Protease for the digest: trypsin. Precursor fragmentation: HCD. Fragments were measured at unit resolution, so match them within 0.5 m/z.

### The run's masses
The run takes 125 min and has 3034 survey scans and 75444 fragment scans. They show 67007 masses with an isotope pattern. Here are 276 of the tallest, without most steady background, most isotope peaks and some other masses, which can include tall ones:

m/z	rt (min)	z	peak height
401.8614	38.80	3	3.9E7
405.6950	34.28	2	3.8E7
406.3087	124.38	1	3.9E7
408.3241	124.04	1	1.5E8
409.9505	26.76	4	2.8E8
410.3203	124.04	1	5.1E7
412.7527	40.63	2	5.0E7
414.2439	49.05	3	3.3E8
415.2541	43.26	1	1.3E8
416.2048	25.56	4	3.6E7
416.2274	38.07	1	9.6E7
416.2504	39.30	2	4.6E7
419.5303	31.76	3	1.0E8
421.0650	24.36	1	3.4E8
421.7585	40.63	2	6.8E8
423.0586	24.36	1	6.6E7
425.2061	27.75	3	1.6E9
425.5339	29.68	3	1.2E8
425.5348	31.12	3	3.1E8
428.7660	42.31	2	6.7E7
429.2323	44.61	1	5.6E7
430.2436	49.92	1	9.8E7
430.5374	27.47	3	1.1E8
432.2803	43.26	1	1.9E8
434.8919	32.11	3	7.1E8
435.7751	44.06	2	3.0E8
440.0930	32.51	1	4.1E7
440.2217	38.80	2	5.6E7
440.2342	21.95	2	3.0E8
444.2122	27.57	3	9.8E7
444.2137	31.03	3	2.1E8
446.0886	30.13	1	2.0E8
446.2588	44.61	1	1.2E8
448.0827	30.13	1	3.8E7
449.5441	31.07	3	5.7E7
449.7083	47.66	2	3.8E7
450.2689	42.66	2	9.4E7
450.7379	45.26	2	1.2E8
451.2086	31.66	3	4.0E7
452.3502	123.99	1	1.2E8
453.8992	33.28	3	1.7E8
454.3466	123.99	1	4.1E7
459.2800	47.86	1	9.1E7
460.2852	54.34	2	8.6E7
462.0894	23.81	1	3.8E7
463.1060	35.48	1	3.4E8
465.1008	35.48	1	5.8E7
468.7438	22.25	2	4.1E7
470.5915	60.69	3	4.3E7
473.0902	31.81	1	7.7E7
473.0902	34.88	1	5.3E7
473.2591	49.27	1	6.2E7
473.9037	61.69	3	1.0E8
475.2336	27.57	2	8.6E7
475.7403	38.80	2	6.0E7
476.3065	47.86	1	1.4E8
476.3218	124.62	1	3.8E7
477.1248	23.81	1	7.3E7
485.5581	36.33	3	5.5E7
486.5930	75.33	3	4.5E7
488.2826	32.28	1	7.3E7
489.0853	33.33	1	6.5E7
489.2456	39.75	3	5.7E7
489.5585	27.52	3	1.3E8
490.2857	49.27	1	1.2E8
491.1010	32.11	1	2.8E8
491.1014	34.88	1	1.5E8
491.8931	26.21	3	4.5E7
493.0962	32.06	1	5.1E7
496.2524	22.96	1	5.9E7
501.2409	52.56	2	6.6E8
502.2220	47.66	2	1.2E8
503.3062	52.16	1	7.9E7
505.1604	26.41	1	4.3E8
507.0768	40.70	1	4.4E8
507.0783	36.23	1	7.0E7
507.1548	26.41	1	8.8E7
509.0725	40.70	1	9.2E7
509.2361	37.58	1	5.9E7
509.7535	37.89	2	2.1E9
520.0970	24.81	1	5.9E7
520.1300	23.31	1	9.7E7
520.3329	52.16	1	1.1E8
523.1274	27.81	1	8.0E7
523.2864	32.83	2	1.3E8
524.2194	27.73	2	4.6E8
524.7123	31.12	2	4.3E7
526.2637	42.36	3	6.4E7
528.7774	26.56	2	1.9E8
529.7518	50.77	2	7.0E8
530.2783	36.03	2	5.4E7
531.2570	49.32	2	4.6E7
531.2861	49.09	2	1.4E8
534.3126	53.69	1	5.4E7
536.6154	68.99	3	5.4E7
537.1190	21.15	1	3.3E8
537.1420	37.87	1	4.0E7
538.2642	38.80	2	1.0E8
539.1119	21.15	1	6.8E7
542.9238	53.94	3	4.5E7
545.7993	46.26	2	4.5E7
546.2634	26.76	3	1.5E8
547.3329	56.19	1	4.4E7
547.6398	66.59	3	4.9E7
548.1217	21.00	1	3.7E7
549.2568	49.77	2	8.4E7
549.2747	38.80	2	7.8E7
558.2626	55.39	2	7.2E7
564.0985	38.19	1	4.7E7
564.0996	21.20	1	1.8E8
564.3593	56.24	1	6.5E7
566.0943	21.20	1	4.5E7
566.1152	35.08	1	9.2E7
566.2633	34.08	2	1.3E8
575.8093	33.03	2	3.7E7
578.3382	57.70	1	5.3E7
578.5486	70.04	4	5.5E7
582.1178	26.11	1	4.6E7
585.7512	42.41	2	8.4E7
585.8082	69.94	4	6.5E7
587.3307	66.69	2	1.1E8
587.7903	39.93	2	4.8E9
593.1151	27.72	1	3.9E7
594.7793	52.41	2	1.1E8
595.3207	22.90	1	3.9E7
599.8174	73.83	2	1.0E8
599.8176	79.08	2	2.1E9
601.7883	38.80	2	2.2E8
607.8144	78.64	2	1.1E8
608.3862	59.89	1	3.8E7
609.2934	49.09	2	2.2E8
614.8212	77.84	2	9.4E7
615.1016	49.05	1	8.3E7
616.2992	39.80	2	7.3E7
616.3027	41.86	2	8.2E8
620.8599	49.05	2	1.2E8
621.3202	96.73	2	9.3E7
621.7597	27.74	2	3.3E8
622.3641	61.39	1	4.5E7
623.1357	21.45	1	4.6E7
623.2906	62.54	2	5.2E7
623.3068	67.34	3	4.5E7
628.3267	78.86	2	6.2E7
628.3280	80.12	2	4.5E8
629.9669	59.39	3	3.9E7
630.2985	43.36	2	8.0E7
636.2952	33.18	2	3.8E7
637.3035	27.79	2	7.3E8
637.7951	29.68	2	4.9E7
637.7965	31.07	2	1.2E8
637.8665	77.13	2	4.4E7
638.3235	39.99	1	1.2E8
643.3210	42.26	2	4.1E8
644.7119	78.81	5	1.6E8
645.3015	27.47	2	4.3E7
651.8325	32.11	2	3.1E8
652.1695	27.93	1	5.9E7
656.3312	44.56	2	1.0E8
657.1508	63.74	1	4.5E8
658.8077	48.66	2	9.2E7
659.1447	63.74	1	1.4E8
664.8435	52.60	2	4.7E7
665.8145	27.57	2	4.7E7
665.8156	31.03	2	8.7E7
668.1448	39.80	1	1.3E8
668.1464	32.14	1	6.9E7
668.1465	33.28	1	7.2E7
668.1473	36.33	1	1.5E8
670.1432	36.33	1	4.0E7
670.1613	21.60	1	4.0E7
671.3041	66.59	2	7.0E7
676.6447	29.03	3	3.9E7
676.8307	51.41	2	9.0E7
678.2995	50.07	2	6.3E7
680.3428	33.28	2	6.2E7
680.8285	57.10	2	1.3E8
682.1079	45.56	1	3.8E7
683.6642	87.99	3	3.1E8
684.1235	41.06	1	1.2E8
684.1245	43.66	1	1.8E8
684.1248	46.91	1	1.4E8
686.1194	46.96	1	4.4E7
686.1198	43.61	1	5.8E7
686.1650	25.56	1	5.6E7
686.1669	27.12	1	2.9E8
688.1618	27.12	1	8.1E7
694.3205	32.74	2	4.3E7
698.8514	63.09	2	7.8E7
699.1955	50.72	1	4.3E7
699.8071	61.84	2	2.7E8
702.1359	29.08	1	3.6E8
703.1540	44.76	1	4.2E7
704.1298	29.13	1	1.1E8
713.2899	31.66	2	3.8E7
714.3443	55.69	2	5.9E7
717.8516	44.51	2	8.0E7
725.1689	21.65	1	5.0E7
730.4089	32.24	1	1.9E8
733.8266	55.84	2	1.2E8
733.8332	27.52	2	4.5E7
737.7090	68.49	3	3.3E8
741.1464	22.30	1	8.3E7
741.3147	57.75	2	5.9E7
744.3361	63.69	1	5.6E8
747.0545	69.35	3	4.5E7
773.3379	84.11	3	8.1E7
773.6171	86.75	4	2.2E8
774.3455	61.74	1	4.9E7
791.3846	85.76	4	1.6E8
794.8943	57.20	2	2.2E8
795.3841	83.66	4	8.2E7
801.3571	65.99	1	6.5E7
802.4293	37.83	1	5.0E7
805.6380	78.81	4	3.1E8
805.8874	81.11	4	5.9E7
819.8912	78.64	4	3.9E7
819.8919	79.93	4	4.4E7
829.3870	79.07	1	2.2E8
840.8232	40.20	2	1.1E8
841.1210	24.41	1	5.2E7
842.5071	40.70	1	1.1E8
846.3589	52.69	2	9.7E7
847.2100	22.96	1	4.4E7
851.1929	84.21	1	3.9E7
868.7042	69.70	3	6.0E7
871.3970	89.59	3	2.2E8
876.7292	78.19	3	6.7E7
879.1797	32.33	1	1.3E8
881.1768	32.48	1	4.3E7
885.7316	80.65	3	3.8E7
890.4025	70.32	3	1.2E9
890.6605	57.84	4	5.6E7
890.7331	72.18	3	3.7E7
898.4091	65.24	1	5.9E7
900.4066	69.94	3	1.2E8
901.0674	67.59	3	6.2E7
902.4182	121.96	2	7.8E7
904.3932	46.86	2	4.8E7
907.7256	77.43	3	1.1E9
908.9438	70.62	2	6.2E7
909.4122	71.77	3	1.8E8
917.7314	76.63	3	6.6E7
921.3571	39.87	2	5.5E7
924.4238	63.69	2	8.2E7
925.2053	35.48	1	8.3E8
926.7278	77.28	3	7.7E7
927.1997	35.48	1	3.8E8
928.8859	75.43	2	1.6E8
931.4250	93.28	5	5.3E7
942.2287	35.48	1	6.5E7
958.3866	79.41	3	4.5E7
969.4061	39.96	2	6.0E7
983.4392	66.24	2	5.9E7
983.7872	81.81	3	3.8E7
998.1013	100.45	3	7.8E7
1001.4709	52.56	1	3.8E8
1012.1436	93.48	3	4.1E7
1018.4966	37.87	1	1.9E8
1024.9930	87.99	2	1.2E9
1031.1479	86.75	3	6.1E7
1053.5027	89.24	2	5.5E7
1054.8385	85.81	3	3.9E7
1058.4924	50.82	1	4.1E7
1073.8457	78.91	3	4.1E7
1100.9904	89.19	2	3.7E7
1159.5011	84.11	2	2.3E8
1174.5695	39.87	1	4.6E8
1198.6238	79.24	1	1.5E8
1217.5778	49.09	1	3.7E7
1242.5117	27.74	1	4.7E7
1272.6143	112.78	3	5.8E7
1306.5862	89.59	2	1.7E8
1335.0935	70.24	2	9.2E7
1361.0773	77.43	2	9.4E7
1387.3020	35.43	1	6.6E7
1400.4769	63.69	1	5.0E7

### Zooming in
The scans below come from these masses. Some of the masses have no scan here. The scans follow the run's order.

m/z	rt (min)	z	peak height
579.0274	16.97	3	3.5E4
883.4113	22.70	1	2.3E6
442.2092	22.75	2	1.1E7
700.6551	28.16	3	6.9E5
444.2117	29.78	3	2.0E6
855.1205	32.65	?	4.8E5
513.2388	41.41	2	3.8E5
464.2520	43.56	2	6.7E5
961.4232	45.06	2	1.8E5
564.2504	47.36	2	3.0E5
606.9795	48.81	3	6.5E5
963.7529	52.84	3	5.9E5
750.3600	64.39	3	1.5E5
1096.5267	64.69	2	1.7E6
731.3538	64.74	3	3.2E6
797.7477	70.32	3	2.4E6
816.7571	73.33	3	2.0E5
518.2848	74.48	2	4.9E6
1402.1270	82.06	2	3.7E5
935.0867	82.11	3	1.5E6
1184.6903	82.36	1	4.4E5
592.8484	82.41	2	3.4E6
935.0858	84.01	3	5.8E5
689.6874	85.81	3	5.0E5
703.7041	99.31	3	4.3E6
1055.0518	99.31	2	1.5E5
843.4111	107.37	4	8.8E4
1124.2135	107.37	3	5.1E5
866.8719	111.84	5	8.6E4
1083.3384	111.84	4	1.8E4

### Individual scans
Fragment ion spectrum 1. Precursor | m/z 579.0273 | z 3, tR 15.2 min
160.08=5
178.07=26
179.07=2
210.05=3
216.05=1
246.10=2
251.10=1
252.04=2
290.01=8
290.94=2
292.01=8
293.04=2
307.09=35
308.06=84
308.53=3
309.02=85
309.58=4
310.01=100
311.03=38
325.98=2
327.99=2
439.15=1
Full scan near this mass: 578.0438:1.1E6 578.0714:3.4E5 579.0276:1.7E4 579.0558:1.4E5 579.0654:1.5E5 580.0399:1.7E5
Fragment matches: -
Candidate sequences: no confident match

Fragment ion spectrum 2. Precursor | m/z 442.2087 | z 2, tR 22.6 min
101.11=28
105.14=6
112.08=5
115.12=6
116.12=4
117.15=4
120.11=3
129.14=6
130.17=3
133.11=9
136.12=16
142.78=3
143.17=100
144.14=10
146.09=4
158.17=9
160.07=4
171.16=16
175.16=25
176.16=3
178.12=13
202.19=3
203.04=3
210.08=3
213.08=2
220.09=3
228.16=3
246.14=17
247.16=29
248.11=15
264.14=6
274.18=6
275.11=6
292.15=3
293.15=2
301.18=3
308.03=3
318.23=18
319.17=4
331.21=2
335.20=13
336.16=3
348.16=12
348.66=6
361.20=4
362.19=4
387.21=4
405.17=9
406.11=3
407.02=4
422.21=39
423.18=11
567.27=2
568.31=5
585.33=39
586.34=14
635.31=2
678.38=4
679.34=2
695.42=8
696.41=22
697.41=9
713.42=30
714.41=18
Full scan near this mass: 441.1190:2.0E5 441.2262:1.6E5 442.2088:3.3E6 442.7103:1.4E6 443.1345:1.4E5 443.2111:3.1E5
Fragment matches: y1 +R (175.16), y2 +C(cam) (335.20), y3 +S (422.21), y4 +Y (585.33), y5 +Q (713.42), b2 +AV (171.16), y1-NH3 (158.17), y2-NH3 (318.23), y3-NH3 (405.17), y4-H2O (567.27), y4-NH3 (568.31), y5-H2O (695.42), y5-NH3 (696.41), a2 (143.17), imm Y (136.12), y3-NH3 isotope (406.11), y3 isotope (423.18), y4 isotope (586.34), y5-NH3 isotope (697.41), y5 isotope (714.41)
Candidate sequences: {"AVQYSC(cam)R": "99%"}

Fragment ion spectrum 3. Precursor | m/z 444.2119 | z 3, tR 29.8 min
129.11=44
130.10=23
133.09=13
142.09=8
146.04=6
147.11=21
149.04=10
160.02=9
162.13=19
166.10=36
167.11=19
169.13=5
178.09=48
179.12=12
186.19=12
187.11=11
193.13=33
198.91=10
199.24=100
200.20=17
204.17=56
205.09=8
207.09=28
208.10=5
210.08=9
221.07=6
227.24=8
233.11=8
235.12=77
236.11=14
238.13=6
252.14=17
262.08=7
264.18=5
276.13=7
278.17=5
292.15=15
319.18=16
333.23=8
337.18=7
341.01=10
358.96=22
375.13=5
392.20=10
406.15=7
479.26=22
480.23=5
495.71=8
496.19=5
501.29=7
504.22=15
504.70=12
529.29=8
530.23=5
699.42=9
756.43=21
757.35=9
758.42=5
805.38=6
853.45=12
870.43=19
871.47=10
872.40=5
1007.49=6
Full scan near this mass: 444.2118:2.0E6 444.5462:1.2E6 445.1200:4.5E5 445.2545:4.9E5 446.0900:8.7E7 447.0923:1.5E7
Fragment matches: -
Candidate sequences: none found

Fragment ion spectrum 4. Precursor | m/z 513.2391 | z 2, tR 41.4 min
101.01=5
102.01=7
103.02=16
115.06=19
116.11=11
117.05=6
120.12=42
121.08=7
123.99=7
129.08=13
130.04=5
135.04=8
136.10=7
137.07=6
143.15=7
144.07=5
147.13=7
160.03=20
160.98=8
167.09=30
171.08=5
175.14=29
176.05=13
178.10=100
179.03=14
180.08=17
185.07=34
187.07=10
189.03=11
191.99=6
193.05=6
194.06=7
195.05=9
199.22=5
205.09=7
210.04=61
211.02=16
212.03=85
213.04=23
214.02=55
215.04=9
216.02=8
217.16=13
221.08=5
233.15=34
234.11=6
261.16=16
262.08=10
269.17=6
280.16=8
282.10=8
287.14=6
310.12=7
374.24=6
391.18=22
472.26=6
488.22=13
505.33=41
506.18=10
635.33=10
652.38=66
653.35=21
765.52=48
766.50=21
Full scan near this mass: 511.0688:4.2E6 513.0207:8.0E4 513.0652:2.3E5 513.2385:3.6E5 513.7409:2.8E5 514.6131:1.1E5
Fragment matches: y1 +R (175.14), y3 +SE (391.18), y4 +N (505.33), y5 +F (652.38), y6 +I (765.52), b2 +EM (261.16), b5 +IFN (635.33), y2-NH3 (287.14), a2 (233.15), imm F (120.12), y4 isotope (506.18), y5 isotope (653.35), y6 isotope (766.50)
Candidate sequences: {"EMIFNSER": "99%"}

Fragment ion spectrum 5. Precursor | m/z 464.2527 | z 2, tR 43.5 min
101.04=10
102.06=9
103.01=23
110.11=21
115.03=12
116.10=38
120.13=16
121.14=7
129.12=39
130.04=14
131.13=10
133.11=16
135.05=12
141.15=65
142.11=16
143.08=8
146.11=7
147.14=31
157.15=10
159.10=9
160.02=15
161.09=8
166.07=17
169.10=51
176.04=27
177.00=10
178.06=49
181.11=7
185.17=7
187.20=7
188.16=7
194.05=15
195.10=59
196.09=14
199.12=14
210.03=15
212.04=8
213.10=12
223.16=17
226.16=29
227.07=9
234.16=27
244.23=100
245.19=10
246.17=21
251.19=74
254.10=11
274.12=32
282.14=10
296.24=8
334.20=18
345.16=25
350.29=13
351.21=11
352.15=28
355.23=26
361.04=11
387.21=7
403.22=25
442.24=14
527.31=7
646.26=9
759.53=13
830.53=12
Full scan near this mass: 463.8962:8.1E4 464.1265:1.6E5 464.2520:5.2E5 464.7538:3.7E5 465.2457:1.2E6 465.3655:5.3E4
Fragment matches: y1 +K (147.14), y2 +P (244.23), y5 +C(cam)LE (646.26), y6 +L (759.53), y7 +A (830.53), b2 +PA (169.10), b3 +L (282.14), b4 +C(cam) (442.24), y1-H2O (129.12), y2-H2O (226.16), y3-H2O (355.23), a2 (141.15), a3 (254.10), a5 (527.31)
Candidate sequences: {"PALC(cam)LEPK": "99%"}

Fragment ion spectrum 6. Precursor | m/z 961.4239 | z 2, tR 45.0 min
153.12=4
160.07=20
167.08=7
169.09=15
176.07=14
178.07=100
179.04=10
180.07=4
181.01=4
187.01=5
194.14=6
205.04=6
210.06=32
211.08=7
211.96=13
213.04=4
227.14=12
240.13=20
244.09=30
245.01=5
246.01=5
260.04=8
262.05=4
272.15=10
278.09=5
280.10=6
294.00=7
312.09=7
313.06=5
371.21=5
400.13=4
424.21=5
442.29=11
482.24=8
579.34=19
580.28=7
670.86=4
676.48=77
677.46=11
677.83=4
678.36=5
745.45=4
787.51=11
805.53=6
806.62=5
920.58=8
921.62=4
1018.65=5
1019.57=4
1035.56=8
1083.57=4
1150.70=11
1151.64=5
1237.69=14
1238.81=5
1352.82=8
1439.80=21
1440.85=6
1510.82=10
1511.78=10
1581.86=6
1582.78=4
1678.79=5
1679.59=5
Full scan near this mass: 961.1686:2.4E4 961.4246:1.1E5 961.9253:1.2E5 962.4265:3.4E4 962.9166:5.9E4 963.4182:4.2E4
Fragment matches: y2 +PR (272.15), y4 +PL (482.24), y5 +P (579.34), y6 +P (676.48), y7 +E (805.53), y8 +D (920.58), y9 +D (1035.56), y10 +D (1150.70), y11 +S (1237.69), y12 +D (1352.82), y13 +S (1439.80), y14 +A (1510.82), y15 +A (1581.86), y16 +P (1678.79), b2 +DQ (244.09), y7-H2O (787.51), y9-NH3 (1018.65), b2-NH3 (227.14), y5 isotope (580.28), y6 isotope (677.46), y8 isotope (921.62), y9-NH3 isotope (1019.57), y10 isotope (1151.64), y11 isotope (1238.81), y13 isotope (1440.85), y14 isotope (1511.78), y15 isotope (1582.78)
Candidate sequences: {"DQPAASDSDDDEPPPLPR": "99%"}

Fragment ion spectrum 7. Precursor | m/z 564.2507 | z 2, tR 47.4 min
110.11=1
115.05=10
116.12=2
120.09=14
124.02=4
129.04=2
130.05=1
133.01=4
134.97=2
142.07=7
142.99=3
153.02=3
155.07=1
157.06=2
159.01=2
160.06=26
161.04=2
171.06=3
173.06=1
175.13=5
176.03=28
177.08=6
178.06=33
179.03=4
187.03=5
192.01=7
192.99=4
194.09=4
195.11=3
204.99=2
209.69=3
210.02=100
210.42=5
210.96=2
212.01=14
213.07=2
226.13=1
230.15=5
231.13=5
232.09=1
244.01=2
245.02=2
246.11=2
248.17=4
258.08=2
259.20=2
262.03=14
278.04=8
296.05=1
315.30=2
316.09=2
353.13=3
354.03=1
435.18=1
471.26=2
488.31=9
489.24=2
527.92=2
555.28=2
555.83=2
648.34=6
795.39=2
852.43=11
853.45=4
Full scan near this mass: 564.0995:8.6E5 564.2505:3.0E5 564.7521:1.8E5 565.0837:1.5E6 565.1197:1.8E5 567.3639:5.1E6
Fragment matches: y1 +R (175.13), y4 +PSE (488.31), y5 +C(cam) (648.34), y7 +GF (852.43), y1-H2O (157.06), a2 (248.17), parent-H2O^2+ (555.28), imm F (120.09), y4 isotope (489.24), y7 isotope (853.45)
Candidate sequences: {"QFGFC(cam)PSER": "90%"}

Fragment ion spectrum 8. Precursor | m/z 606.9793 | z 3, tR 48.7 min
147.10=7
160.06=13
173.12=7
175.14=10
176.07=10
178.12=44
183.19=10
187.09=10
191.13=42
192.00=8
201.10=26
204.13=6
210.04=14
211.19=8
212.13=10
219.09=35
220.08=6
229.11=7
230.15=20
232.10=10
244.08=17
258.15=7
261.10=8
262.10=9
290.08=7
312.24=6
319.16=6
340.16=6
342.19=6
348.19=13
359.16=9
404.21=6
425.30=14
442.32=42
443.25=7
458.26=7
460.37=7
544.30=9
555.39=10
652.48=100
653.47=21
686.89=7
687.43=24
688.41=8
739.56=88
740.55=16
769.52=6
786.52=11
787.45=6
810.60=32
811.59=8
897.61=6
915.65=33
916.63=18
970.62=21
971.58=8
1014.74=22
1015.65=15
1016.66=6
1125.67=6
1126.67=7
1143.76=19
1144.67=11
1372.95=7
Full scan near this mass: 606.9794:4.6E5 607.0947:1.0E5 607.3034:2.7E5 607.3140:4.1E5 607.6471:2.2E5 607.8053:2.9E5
Fragment matches: y1 +K (147.10), y2 +D (262.10), y4 +PT (460.37), y6 +AR (687.43), y7 +V (786.52), y8 +E (915.65), y9 +V (1014.74), y10 +E (1143.76), y12 +TQ (1372.95), y12^2+ (686.89), b2 +FA (219.09), b3 +E (348.19), y2-H2O (244.08), y4-H2O (442.32), y7-NH3 (769.52), y8-H2O (897.61), y10-H2O (1125.67), y10-NH3 (1126.67), b2-H2O (201.10), a2 (191.13), y6 isotope (688.41), y8 isotope (916.63), y9 isotope (1015.65), y10 isotope (1144.67)
Candidate sequences: {"FAEVTQEVEVARPTDK": "99%"}

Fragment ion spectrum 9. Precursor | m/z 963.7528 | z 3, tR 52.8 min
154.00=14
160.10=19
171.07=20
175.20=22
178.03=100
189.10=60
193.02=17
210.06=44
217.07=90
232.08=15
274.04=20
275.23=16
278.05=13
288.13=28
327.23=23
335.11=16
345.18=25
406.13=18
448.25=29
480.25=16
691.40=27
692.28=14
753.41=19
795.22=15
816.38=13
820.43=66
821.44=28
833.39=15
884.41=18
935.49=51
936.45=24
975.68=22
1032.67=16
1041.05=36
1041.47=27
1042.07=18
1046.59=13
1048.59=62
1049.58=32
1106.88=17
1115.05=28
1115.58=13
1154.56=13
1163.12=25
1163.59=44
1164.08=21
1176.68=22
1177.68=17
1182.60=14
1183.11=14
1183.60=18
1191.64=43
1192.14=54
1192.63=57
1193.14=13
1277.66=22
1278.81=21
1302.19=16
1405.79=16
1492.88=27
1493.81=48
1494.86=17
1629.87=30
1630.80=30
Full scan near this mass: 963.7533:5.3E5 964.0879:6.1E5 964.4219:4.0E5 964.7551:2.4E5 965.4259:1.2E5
Fragment matches: y1 +R (175.20), y3 +SW (448.25), y5 +NE (691.40), y6 +E (820.43), y7 +D (935.49), y8 +L (1048.59), y9 +Q (1176.68), y10 +T (1277.66), y11 +Q (1405.79), y12 +S (1492.88), y13 +H (1629.87), y17^2+ (1041.05), y19^2+ +PF (1163.12), y20^2+ +G (1191.64), b2 +SE (217.07), b3 +A (288.13), b4 +G (345.18), y20-H2O^2+ (1182.60), b4-H2O (327.23), a2 (189.10), a5 (480.25), y5 isotope (692.28), y6 isotope (821.44), y7 isotope (936.45), y8 isotope (1049.58), y9 isotope (1177.68), y10 isotope (1278.81), y13 isotope (1630.80)
Candidate sequences: {"SEAGYGPFGQEHHSQTQLDENESWR": "99%"}

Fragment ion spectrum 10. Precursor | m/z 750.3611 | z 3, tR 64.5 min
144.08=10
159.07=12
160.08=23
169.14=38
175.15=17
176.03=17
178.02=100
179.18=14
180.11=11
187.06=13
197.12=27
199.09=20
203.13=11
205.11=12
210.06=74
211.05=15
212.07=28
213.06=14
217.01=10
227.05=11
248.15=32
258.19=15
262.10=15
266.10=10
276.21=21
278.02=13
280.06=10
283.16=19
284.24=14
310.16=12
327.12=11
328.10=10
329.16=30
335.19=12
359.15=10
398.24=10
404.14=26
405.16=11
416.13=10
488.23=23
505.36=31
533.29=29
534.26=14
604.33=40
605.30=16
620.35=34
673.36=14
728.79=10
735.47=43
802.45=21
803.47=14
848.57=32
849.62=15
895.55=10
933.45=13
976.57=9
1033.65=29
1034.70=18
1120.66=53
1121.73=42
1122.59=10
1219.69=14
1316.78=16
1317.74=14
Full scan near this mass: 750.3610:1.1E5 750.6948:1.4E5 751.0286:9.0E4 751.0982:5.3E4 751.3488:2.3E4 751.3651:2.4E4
Fragment matches: y1 +R (175.15), y5 (505.36), y6 +D (620.35), y7 +D (735.47), y8 +L (848.57), y9 +Q (976.57), y10 +G (1033.65), y11 +S (1120.66), y12 +V (1219.69), y13 +P (1316.78), b2 +(cam)-AF (276.21), b3 +Q (404.14), b4 +E (533.29), b5 +A (604.33), b8 +SEL (933.45), b2-H2O (258.19), b6-H2O (673.36), b7-H2O (802.45), a2 (248.15), b5 isotope (605.30), b7-H2O isotope (803.47), y8 isotope (849.62), y10 isotope (1034.70), y11 isotope (1121.73), y13 isotope (1317.74)
Candidate sequences: {"(cam)-AFQEASELPVSGQLDDATSAR": "70%", "anything else": "30%"}

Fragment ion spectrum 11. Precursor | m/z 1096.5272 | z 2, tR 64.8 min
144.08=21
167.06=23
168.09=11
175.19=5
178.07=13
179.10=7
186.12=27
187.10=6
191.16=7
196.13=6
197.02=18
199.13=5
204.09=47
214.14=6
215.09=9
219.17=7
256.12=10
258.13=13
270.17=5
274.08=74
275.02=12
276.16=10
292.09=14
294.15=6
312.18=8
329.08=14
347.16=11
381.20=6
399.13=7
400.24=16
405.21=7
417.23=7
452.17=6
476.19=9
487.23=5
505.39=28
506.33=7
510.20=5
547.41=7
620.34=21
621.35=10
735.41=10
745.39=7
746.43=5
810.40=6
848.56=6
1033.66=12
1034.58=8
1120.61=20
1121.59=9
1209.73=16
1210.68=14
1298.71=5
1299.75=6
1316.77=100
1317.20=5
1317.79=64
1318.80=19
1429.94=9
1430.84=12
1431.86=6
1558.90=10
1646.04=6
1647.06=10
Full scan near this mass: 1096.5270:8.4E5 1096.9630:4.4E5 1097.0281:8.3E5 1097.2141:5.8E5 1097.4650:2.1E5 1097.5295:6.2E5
Fragment matches: y1 +R (175.19), y5 (505.39), y6 +D (620.34), y7 +D (735.41), y10 +GQL (1033.66), y11 +S (1120.61), y13 +PV (1316.77), y14 +L (1429.94), y15 +E (1558.90), y16 +S (1646.04), b2 +AF (219.17), b3 +Q (347.16), b4 +E (476.19), b5 +A (547.41), y4-NH3 (417.23), y13-H2O (1298.71), y13-NH3 (1299.75), b7-H2O (745.39), a2 (191.16), y5 isotope (506.33), y6 isotope (621.35), y10 isotope (1034.58), y11 isotope (1121.59)
Candidate sequences: {"AFQEASELPVSGQLDDATSAR": "99%"}

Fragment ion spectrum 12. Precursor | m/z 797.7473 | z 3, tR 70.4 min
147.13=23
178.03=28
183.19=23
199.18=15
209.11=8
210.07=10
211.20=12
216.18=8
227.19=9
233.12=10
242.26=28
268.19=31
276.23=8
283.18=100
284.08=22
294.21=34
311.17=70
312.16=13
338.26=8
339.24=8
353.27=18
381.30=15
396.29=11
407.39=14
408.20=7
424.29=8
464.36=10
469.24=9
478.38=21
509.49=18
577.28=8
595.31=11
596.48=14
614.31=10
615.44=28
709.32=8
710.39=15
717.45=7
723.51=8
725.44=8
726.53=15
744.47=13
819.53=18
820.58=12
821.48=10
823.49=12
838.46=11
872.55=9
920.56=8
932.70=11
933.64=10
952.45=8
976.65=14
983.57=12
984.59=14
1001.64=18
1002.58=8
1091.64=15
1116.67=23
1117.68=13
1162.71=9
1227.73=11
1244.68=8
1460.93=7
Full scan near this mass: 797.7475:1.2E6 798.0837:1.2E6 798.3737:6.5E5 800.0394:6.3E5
Fragment matches: y1 +K (147.13), y2 +F (294.21), y3 +L (407.39), y4 +A (478.38), y5 +H (615.44), y6 +E (744.47), y7 +Q (872.55), y8 +E (1001.64), y9 +D (1116.67), y10 +Q (1244.68), y16^2+ (920.56), b2 +YF (311.17), b3 +I (424.29), b7 (819.53), b8 +L (932.70), y2-H2O (276.23), y6-H2O (726.53), y8-H2O (983.57), a2 (283.18), a3 (396.29), b7 isotope (820.58), y8 isotope (1002.58), y9 isotope (1117.68)
Candidate sequences: {"YFIKPLGLTNQDEQEHALFK": "99%"}

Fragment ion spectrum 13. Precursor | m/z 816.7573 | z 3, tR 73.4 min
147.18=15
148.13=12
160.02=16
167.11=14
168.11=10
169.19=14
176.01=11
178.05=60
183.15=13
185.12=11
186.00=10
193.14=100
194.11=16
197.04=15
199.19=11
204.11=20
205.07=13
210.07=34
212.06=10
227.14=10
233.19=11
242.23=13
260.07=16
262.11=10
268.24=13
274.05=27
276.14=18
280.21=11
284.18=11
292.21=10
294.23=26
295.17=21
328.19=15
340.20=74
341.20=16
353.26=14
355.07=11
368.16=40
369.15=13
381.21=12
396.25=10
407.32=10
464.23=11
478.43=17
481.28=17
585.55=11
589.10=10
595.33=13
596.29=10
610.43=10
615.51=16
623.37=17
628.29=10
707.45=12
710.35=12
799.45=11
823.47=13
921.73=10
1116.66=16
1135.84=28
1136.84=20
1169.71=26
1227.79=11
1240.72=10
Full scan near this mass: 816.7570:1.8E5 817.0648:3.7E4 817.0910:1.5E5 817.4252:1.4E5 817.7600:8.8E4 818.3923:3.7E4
Fragment matches: y1 +K (147.18), y2 +F (294.23), y3 +L (407.32), y4 +A (478.43), y5 +H (615.51), y9 (1116.66), b2 +(cam)-YF (368.16), b3 +I (481.28), y2-H2O (276.14), a1 (193.14), a2 (340.20), b2 isotope (369.15)
Candidate sequences: {"(cam)-YFIKPLGLTNQDEQEHALFK": "35%", "anything else": "65%"}

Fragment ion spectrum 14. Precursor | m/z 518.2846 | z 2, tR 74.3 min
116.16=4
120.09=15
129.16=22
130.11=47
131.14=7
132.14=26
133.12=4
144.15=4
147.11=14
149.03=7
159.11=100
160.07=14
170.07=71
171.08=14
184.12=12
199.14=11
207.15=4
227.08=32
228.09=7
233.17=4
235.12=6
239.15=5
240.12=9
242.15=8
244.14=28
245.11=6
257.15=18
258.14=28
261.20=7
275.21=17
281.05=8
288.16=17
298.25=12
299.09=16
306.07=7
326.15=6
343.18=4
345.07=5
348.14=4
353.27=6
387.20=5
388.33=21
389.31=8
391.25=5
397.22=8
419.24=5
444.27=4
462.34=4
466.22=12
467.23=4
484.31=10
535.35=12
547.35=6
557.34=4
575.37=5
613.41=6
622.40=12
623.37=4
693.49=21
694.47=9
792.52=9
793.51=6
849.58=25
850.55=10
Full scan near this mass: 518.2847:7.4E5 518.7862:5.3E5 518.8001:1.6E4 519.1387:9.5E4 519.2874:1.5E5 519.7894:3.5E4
Fragment matches: y1 +K (147.11), y2 +Q (275.21), y3 +L (388.33), y4 +F (535.35), y5 +S (622.40), y6 +A (693.49), y7 +V (792.52), y8 +G (849.58), b2 +WG (244.14), b3 +V (343.18), y1-H2O (129.16), y1-NH3 (130.11), y2-H2O (257.15), y2-NH3 (258.14), imm F (120.09), y5 isotope (623.37), y6 isotope (694.47), y7 isotope (793.51), y8 isotope (850.55)
Candidate sequences: {"WGVASFLQK": "99%"}

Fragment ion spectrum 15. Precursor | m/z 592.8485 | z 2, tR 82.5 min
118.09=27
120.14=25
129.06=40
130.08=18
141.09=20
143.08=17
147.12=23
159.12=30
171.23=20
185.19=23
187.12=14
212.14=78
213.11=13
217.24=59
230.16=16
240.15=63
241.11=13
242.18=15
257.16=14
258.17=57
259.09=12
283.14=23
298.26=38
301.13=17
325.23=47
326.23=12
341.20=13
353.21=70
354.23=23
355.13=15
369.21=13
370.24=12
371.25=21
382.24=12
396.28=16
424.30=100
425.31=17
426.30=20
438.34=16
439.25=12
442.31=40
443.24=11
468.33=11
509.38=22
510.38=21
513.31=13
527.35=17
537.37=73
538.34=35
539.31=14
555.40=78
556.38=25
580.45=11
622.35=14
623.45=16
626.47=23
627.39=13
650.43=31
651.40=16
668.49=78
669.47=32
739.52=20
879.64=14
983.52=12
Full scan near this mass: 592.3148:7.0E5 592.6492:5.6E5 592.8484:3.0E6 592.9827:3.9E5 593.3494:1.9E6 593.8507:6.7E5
Fragment matches: y1 +V (118.09), y2 +V (217.24), b2 +EQ (258.17), b3 +L (371.25), b4 +A (442.31), b5 +L (555.40), b6 +I (668.49), b7 +A (739.52), b2-H2O (240.15), b3-H2O (353.21), b4-H2O (424.30), b5-H2O (537.37), b6-H2O (650.43), b9-H2O (879.64), a2 (230.16), a5 (527.35), b4 isotope (443.24), b5-H2O isotope (538.34), b5 isotope (556.38), b6 isotope (669.47)
Candidate sequences: {"EQLALIAGTAVV": "99%"}

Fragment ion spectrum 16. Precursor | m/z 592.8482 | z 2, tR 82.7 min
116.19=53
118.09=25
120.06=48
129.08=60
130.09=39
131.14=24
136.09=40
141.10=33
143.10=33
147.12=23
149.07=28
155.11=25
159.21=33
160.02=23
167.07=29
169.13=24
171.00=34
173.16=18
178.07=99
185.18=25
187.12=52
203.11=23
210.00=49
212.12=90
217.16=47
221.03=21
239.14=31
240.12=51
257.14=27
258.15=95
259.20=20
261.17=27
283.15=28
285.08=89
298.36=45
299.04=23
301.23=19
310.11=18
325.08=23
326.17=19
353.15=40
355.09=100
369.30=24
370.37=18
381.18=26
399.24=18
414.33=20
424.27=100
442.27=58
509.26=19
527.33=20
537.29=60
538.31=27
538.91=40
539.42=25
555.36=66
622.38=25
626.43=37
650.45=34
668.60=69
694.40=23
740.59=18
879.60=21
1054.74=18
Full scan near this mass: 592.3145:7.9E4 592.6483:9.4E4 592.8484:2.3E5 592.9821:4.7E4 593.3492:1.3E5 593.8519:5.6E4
Same precursor as scan 15 and at about the same time. Shared peaks include scan 15's b2, b4, b5, y1 and y2.
Fragment matches: y1 +V (118.09), y2 +V (217.16), b2 +EQ (258.15), b4 +LA (442.27), b5 +L (555.36), b2-H2O (240.12), b3-H2O (353.15), b4-H2O (424.27), b5-H2O (537.29), b6-H2O (650.45), b9-H2O (879.60), a4 (414.33), a5 (527.33)
Candidate sequences: {"EQLALIAGTAVV": "99%"}

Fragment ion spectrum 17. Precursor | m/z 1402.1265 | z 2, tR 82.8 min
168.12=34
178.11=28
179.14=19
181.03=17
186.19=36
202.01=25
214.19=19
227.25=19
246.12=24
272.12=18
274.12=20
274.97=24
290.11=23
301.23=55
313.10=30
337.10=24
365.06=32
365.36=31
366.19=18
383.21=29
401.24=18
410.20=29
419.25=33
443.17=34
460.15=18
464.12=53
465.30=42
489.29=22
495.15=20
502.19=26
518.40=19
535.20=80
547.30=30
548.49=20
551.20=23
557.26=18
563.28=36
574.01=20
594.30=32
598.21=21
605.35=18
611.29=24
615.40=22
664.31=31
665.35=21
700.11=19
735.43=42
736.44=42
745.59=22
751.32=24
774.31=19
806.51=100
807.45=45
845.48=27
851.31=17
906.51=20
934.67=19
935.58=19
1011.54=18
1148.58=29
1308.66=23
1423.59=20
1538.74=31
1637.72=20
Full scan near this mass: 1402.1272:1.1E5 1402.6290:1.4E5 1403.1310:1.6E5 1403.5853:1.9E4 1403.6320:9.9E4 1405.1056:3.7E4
Fragment matches: y2 +VK (246.12), y4 +C(cam)E (535.20), y5 +E (664.31), y6 +A (735.43), y7 +A (806.51), y11 (1308.66), y12 +D (1423.59), y13 +D (1538.74), y14 +V (1637.72), b3 +YSN (365.06), b4 +V (464.12), b5 +V (563.28), b8-H2O (934.67), a3 (337.10), y10 or b10-H2O (1148.58), y7 isotope (807.45)
Candidate sequences: {"YSNVVFLEVDVDDC(cam)QDVAAEC(cam)EVK": "99%"}

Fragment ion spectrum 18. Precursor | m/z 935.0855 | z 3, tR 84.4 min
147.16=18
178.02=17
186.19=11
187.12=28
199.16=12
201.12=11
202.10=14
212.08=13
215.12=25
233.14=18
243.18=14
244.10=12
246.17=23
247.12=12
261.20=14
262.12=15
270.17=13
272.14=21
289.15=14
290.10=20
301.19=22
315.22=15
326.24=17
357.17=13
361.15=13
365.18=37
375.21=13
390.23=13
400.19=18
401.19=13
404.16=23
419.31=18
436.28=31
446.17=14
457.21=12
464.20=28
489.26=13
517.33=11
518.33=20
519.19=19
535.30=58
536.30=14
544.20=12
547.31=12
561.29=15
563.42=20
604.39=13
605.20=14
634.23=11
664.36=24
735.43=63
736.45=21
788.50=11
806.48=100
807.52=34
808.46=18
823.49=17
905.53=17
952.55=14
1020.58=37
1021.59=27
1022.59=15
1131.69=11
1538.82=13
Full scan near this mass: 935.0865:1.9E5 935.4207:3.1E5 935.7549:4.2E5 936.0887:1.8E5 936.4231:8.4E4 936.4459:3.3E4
Same neutral mass as scan 17, at another charge, but 2 min later. Recurring here: that scan's b4, b5, y2, y4, y5, y6, y7 and y13.
Fragment matches: y1 +K (147.16), y2 +V (246.17), y3 +E (375.21), y4 +C(cam) (535.30), y5 +E (664.36), y6 +A (735.43), y7 +A (806.48), y8 +V (905.53), y9 +D (1020.58), y13 (1538.82), b3 +YSN (365.18), b4 +V (464.20), b5 +V (563.42), b7 +FL (823.49), b8 +E (952.55), y3-H2O (357.17), y4-H2O (517.33), y4-NH3 (518.33), y7-H2O (788.50), b2-H2O (233.14), b4-H2O (446.17), a4 (436.28), y4 isotope (536.30), y6 isotope (736.45), y7 isotope (807.52), y9 isotope (1021.59)
Candidate sequences: {"YSNVVFLEVDVDDC(cam)QDVAAEC(cam)EVK": "99%"}

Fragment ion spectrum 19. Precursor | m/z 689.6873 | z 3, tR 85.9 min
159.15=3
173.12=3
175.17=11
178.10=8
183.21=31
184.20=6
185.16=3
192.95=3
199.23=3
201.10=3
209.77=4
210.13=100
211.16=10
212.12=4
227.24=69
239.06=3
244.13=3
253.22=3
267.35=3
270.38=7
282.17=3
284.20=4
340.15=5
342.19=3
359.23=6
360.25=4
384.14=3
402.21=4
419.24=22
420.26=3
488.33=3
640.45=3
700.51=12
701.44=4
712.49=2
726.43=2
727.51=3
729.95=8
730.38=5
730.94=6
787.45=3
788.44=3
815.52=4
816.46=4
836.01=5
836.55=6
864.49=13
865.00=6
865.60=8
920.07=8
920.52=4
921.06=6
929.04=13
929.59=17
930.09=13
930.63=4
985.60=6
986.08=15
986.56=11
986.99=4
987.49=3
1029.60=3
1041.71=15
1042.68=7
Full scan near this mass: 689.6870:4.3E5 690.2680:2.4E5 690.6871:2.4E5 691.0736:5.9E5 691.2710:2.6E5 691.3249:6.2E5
Fragment matches: y1 +R (175.17), y3 +AL (359.23), y4 +E (488.33), y6 +VI (700.51), y7 +D (815.52), y9 +PE (1041.71), y12^2+ +NFR (729.95), y13^2+ +D (787.45), y14^2+ +P (836.01), y15^2+ +G (864.49), y16^2+ +E (929.04), y17^2+ +L (985.60), b3 +PLE (340.15), a2 (183.21), y6 isotope (701.44), y9 isotope (1042.68)
Candidate sequences: {"PLEGPDNFRPEDVIEALR": "99%"}

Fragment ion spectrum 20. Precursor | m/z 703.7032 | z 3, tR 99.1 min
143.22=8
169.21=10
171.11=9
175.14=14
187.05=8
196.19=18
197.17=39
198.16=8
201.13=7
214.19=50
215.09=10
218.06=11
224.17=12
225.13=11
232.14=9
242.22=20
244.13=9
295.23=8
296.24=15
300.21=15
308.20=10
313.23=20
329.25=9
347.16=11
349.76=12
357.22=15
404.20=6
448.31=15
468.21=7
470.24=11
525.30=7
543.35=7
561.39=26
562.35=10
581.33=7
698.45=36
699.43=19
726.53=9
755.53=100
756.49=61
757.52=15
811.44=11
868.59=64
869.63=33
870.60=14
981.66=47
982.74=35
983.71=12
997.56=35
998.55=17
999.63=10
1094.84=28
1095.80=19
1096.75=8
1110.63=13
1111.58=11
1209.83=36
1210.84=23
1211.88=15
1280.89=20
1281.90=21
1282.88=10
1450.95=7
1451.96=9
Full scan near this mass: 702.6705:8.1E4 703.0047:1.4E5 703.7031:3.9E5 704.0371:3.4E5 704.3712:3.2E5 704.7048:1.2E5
Fragment matches: y1 +R (175.14), y3 +C(cam)I (448.31), y4 +L (561.39), y5 +H (698.45), y5^2+ (349.76), y6 +G (755.53), y7 +I (868.59), y8 +I (981.66), y9 +L (1094.84), y10 +D (1209.83), y10^3+ (404.20), y11 +A (1280.89), y13 +GL (1450.95), b2 +QL (242.22), b3 +A (313.23), y4-H2O (543.35), b2-H2O (224.17), b3-H2O (295.23), b3-NH3 (296.24), b8-H2O (811.44), b10-H2O (997.56), b11-H2O (1110.63), a2 (214.19), y4 isotope (562.35), y5 isotope (699.43), y6 isotope (756.49), y7 isotope (869.63), y8 isotope (982.74), b10-H2O isotope (998.55), y9 isotope (1095.80), b11-H2O isotope (1111.58), y10 isotope (1210.84)
Candidate sequences: {"QLAC(cam)GEGLADLIIGHLC(cam)IR": "99%"}

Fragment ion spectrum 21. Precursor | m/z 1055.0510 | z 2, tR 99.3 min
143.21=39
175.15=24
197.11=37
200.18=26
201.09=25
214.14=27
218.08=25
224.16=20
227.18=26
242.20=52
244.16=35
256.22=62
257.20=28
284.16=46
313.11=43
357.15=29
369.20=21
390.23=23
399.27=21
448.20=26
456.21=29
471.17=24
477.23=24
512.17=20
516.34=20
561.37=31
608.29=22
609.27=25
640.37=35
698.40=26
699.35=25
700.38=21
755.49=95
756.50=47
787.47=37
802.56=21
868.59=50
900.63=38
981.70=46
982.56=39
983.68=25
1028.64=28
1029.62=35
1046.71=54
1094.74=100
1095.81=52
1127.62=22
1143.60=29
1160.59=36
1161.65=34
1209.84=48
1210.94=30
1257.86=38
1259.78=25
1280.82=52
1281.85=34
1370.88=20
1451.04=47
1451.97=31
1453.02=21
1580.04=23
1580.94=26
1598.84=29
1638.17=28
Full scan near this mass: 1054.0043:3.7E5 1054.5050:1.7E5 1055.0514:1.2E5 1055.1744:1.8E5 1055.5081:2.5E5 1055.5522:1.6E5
The same neutral mass as scan 20, in a different charge state and at about the same time. Recurring here: that scan's y4, y6, y7, y8, y9, y10, y11 and y13.
Fragment matches: y1 +R (175.15), y3 +C(cam)I (448.20), y4 +L (561.37), y6 +GH (755.49), y7 +I (868.59), y8 +I (981.70), y9 +L (1094.74), y10 +D (1209.84), y11 +A (1280.82), y13 +GL (1451.04), y14 +E (1580.04), b2 +QL (242.20), b9 (900.63), b2-H2O (224.16), b4-NH3 (456.21), a2 (214.14), b7-H2O or y5 (698.40), y6 isotope (756.50), y9 isotope (1095.81), y10 isotope (1210.94), y11 isotope (1281.85), y13 isotope (1451.97), y14 isotope (1580.94)
Candidate sequences: {"QLAC(cam)GEGLADLIIGHLC(cam)IR": "99%"}

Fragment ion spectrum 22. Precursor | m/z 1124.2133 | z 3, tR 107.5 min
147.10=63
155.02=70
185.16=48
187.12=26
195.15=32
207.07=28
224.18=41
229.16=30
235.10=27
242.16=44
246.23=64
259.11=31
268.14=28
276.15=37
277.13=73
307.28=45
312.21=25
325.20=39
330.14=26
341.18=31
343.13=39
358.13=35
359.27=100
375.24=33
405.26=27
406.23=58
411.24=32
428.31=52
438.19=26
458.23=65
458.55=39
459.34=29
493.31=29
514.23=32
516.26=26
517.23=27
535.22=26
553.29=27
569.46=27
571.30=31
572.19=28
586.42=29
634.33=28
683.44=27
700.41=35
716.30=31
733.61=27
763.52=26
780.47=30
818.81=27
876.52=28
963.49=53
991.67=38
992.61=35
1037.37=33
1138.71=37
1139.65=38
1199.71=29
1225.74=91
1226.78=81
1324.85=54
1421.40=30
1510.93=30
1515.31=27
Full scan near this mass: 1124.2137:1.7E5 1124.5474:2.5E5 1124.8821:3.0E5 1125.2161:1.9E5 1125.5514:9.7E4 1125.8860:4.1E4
Fragment matches: y1 +K (147.10), y2 +V (246.23), y3 +L (359.27), y4 +V (458.23), y5 +Q (586.42), y6 +F (733.61), y8 +EE (991.67), y9 +F (1138.71), y10 +S (1225.74), y11 +V (1324.85), y13 +GE (1510.93), y17^2+ (963.49), b2 +GP (155.02), b3 +S (242.16), b4 +T (343.13), b6 +LD (571.30), b7 +E (700.41), y5-NH3 (569.46), b3-H2O (224.18), b4-H2O (325.20), b5-H2O (438.19), b6-H2O (553.29), y10 isotope (1226.78)
Candidate sequences: {"GPSTLDELFEELDKNGDGEVSFEEFQVLVK": "99%"}

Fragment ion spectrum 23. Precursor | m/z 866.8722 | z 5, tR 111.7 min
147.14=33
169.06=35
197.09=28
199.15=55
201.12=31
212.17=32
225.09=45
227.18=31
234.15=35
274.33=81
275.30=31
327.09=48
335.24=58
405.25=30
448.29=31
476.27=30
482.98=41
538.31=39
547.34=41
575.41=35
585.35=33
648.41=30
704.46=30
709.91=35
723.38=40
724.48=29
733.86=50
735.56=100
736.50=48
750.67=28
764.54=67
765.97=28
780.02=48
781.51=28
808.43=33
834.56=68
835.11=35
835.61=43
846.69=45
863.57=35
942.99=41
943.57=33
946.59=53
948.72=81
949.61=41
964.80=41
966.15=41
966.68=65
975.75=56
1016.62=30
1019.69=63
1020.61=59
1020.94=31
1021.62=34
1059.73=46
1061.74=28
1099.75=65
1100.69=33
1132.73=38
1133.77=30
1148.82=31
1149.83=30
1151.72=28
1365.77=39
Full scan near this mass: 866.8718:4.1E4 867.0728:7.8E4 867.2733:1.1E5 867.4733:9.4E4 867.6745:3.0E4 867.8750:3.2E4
Fragment matches: y1 +K (147.14), y2 +S (234.15), y3 +T (335.24), y4 +L (448.29), y5 +V (547.34), y6 +T (648.41), y7 +S (735.56), y8 +V (834.56), y9 +N (948.72), y10 +A (1019.69), y11 +L (1132.73), y21^2+ (1099.75), y29^3+ (1061.74), b2 +LL (227.18), b5 +SHS (538.31), b7 +LL (764.54), b9 +VT (964.80), b9^2+ (482.98), b11 +LA (1148.82), b14^2+ +C(cam)HL (780.02), b18^2+ (1016.62), b10-H2O (1059.73), y7 isotope (736.50), y9 isotope (949.61), y11 isotope (1133.77)
Candidate sequences: {"LLSHSLLVTLAC(cam)HLPNDFTPAVHASLDKFLANVSTVLTSK": "99%"}

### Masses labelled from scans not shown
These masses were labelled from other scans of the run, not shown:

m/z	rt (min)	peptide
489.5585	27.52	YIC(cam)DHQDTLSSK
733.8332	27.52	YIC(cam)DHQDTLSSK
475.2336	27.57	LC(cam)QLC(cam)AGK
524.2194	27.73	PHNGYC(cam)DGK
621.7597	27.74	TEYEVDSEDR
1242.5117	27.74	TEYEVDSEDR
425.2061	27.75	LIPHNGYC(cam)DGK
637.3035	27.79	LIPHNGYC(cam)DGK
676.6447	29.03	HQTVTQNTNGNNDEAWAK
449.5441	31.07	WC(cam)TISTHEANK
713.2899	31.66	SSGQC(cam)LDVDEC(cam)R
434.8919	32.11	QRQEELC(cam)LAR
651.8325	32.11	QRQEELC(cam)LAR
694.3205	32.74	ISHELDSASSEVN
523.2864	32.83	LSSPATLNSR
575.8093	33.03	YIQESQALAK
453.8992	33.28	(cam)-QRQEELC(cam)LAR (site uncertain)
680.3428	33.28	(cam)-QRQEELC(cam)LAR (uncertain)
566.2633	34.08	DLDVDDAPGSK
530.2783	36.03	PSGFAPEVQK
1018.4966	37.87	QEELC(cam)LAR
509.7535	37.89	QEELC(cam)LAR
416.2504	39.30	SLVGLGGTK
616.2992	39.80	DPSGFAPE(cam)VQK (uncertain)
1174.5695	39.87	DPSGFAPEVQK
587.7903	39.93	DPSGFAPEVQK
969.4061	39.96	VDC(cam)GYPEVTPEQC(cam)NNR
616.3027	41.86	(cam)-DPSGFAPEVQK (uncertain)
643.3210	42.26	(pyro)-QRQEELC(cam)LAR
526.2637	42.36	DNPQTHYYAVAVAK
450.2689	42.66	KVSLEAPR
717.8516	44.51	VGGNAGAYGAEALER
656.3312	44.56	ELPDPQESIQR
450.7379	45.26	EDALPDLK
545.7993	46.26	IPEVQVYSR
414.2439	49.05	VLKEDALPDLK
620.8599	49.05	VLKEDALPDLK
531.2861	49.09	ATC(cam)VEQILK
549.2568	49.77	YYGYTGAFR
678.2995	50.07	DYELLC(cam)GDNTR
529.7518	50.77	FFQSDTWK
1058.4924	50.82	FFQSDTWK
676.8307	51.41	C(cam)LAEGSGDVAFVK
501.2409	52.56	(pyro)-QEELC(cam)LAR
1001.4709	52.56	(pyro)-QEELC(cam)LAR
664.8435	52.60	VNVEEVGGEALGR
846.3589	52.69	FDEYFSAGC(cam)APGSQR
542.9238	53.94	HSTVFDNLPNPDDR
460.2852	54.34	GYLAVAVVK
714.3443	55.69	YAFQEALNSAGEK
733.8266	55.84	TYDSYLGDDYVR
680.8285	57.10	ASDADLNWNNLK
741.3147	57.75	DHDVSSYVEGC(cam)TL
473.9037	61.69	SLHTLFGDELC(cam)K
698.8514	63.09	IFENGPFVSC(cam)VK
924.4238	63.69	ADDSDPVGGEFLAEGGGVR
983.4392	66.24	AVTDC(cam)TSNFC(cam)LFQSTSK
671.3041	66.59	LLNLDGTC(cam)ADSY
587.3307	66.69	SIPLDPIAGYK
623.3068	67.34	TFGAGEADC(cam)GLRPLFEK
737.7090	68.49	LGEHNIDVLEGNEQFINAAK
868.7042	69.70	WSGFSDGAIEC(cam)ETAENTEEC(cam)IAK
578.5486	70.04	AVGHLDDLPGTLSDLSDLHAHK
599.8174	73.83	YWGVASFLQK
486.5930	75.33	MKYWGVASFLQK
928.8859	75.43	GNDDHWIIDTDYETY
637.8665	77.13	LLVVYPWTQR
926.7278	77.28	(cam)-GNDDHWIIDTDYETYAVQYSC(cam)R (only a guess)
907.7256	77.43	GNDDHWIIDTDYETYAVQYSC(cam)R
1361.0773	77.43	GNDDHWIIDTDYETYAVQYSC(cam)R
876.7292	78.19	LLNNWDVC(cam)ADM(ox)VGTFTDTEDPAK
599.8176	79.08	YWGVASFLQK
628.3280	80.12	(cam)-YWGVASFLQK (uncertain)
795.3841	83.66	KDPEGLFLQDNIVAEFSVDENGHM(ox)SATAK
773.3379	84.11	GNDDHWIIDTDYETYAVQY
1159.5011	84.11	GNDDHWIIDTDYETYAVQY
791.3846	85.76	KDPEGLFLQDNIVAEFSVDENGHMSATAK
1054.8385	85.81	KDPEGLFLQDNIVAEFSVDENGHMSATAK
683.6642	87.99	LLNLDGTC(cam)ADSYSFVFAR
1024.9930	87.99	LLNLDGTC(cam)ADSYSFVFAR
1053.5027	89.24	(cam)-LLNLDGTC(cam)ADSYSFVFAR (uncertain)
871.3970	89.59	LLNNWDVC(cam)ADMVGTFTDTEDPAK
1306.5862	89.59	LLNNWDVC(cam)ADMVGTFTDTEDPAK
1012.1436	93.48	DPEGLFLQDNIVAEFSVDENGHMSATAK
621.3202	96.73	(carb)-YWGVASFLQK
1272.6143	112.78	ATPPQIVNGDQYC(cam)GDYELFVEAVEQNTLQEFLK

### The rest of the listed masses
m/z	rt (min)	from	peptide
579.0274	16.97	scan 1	no label
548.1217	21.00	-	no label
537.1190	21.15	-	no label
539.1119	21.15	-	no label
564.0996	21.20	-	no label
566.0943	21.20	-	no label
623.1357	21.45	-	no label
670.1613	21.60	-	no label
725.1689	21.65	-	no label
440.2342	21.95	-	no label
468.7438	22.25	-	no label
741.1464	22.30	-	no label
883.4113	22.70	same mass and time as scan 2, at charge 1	AVQYSC(cam)R
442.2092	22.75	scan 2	AVQYSC(cam)R
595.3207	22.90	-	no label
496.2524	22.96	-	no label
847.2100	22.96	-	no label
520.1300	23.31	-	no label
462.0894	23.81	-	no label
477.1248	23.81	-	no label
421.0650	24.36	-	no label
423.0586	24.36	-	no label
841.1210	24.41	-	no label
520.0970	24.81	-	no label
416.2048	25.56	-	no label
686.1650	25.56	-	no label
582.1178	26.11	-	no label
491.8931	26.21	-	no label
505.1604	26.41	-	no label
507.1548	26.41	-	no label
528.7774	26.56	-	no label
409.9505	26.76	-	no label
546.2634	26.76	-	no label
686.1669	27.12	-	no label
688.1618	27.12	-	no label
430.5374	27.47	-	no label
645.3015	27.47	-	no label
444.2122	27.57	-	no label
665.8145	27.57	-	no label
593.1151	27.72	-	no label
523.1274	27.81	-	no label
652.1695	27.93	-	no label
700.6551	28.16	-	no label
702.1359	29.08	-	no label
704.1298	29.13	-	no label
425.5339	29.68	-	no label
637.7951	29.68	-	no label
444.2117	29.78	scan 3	no label
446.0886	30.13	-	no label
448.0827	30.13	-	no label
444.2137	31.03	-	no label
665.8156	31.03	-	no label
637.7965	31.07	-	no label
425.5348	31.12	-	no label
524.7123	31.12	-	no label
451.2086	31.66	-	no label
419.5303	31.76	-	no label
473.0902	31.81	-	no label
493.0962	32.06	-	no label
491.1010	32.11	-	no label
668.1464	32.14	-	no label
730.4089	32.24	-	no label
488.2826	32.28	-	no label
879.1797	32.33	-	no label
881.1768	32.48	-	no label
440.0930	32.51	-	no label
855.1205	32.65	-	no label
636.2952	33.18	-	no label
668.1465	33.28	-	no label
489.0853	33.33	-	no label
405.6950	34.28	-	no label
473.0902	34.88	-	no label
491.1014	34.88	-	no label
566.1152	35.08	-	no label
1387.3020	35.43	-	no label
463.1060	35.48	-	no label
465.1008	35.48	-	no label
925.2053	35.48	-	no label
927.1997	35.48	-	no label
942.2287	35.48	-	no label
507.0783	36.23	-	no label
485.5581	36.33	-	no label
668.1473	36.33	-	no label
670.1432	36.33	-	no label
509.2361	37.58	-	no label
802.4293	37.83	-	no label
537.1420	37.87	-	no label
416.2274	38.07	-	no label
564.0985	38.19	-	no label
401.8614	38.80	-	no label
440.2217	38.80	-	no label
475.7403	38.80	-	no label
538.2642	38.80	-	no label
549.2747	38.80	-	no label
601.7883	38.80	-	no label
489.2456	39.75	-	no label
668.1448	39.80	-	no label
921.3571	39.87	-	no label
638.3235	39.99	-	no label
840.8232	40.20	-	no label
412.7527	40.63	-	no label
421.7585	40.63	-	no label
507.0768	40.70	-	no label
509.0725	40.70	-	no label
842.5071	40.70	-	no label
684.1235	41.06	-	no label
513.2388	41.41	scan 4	EMIFNSER
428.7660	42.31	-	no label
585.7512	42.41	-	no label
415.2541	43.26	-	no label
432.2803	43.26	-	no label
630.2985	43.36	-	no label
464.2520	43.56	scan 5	PALC(cam)LEPK
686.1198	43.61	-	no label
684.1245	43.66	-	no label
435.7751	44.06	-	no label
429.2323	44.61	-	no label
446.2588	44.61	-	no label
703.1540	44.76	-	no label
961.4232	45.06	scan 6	DQPAASDSDDDEPPPLPR
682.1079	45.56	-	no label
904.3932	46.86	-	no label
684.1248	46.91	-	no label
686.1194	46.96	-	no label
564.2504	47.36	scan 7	QFGFC(cam)PSER
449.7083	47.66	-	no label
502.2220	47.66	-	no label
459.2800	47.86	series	probably a PEG-type polymer or detergent, one of a series with steps of C2H4O
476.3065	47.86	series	probably a PEG-type polymer or detergent, one of a series with steps of C2H4O
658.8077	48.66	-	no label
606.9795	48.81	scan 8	FAEVTQEVEVARPTDK
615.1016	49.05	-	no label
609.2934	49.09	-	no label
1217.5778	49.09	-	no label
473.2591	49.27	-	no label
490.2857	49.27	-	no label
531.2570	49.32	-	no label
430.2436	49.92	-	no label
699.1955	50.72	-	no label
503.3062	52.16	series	probably a PEG-type polymer or detergent, one of a series with steps of C2H4O
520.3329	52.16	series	probably a PEG-type polymer or detergent, one of a series with steps of C2H4O
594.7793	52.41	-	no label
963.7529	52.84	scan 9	SEAGYGPFGQEHHSQTQLDENESWR
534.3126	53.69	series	probably a PEG-type polymer or detergent, one of a series with steps of C2H4O
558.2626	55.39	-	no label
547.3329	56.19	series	probably a PEG-type polymer or detergent, one of a series with steps of C2H4O
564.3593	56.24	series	probably a PEG-type polymer or detergent, one of a series with steps of C2H4O
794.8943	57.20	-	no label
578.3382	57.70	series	probably a PEG-type polymer or detergent, one of a series with steps of C2H4O
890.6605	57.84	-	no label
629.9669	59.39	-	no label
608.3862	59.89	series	probably a PEG-type polymer or detergent, one of a series with steps of C2H4O
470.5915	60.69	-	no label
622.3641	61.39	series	probably a PEG-type polymer or detergent, one of a series with steps of C2H4O
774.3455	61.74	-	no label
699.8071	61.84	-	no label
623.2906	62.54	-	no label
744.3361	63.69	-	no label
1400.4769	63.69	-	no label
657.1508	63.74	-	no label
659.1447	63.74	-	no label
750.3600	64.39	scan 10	(cam)-AFQEASELPVSGQLDDATSAR (uncertain)
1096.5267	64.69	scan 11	AFQEASELPVSGQLDDATSAR
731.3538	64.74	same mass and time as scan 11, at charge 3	AFQEASELPVSGQLDDATSAR
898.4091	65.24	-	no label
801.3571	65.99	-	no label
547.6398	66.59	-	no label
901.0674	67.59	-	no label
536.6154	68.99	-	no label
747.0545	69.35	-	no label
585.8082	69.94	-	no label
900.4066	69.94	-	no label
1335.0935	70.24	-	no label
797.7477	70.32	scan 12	YFIKPLGLTNQDEQEHALFK
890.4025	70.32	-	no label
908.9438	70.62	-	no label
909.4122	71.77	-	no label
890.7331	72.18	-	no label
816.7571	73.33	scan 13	(cam)-YFIKPLGLTNQDEQEHALFK (only a guess)
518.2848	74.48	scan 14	WGVASFLQK
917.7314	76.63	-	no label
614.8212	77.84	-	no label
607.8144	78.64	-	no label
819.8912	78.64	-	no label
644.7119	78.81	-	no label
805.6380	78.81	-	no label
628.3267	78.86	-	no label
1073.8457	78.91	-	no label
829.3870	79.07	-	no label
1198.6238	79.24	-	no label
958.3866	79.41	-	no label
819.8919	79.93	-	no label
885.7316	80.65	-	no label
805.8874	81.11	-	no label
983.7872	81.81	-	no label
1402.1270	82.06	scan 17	YSNVVFLEVDVDDC(cam)QDVAAEC(cam)EVK
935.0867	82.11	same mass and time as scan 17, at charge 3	YSNVVFLEVDVDDC(cam)QDVAAEC(cam)EVK
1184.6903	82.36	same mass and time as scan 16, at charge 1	EQLALIAGTAVV
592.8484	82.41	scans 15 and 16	EQLALIAGTAVV
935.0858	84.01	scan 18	YSNVVFLEVDVDDC(cam)QDVAAEC(cam)EVK
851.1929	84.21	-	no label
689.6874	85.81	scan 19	PLEGPDNFRPEDVIEALR
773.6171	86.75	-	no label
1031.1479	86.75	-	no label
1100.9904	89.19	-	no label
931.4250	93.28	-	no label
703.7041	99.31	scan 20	QLAC(cam)GEGLADLIIGHLC(cam)IR
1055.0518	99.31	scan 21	QLAC(cam)GEGLADLIIGHLC(cam)IR
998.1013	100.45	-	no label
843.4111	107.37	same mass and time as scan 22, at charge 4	GPSTLDELFEELDKNGDGEVSFEEFQVLVK
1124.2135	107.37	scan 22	GPSTLDELFEELDKNGDGEVSFEEFQVLVK
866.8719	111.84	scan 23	LLSHSLLVTLAC(cam)HLPNDFTPAVHASLDKFLANVSTVLTSK
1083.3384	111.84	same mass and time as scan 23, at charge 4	LLSHSLLVTLAC(cam)HLPNDFTPAVHASLDKFLANVSTVLTSK
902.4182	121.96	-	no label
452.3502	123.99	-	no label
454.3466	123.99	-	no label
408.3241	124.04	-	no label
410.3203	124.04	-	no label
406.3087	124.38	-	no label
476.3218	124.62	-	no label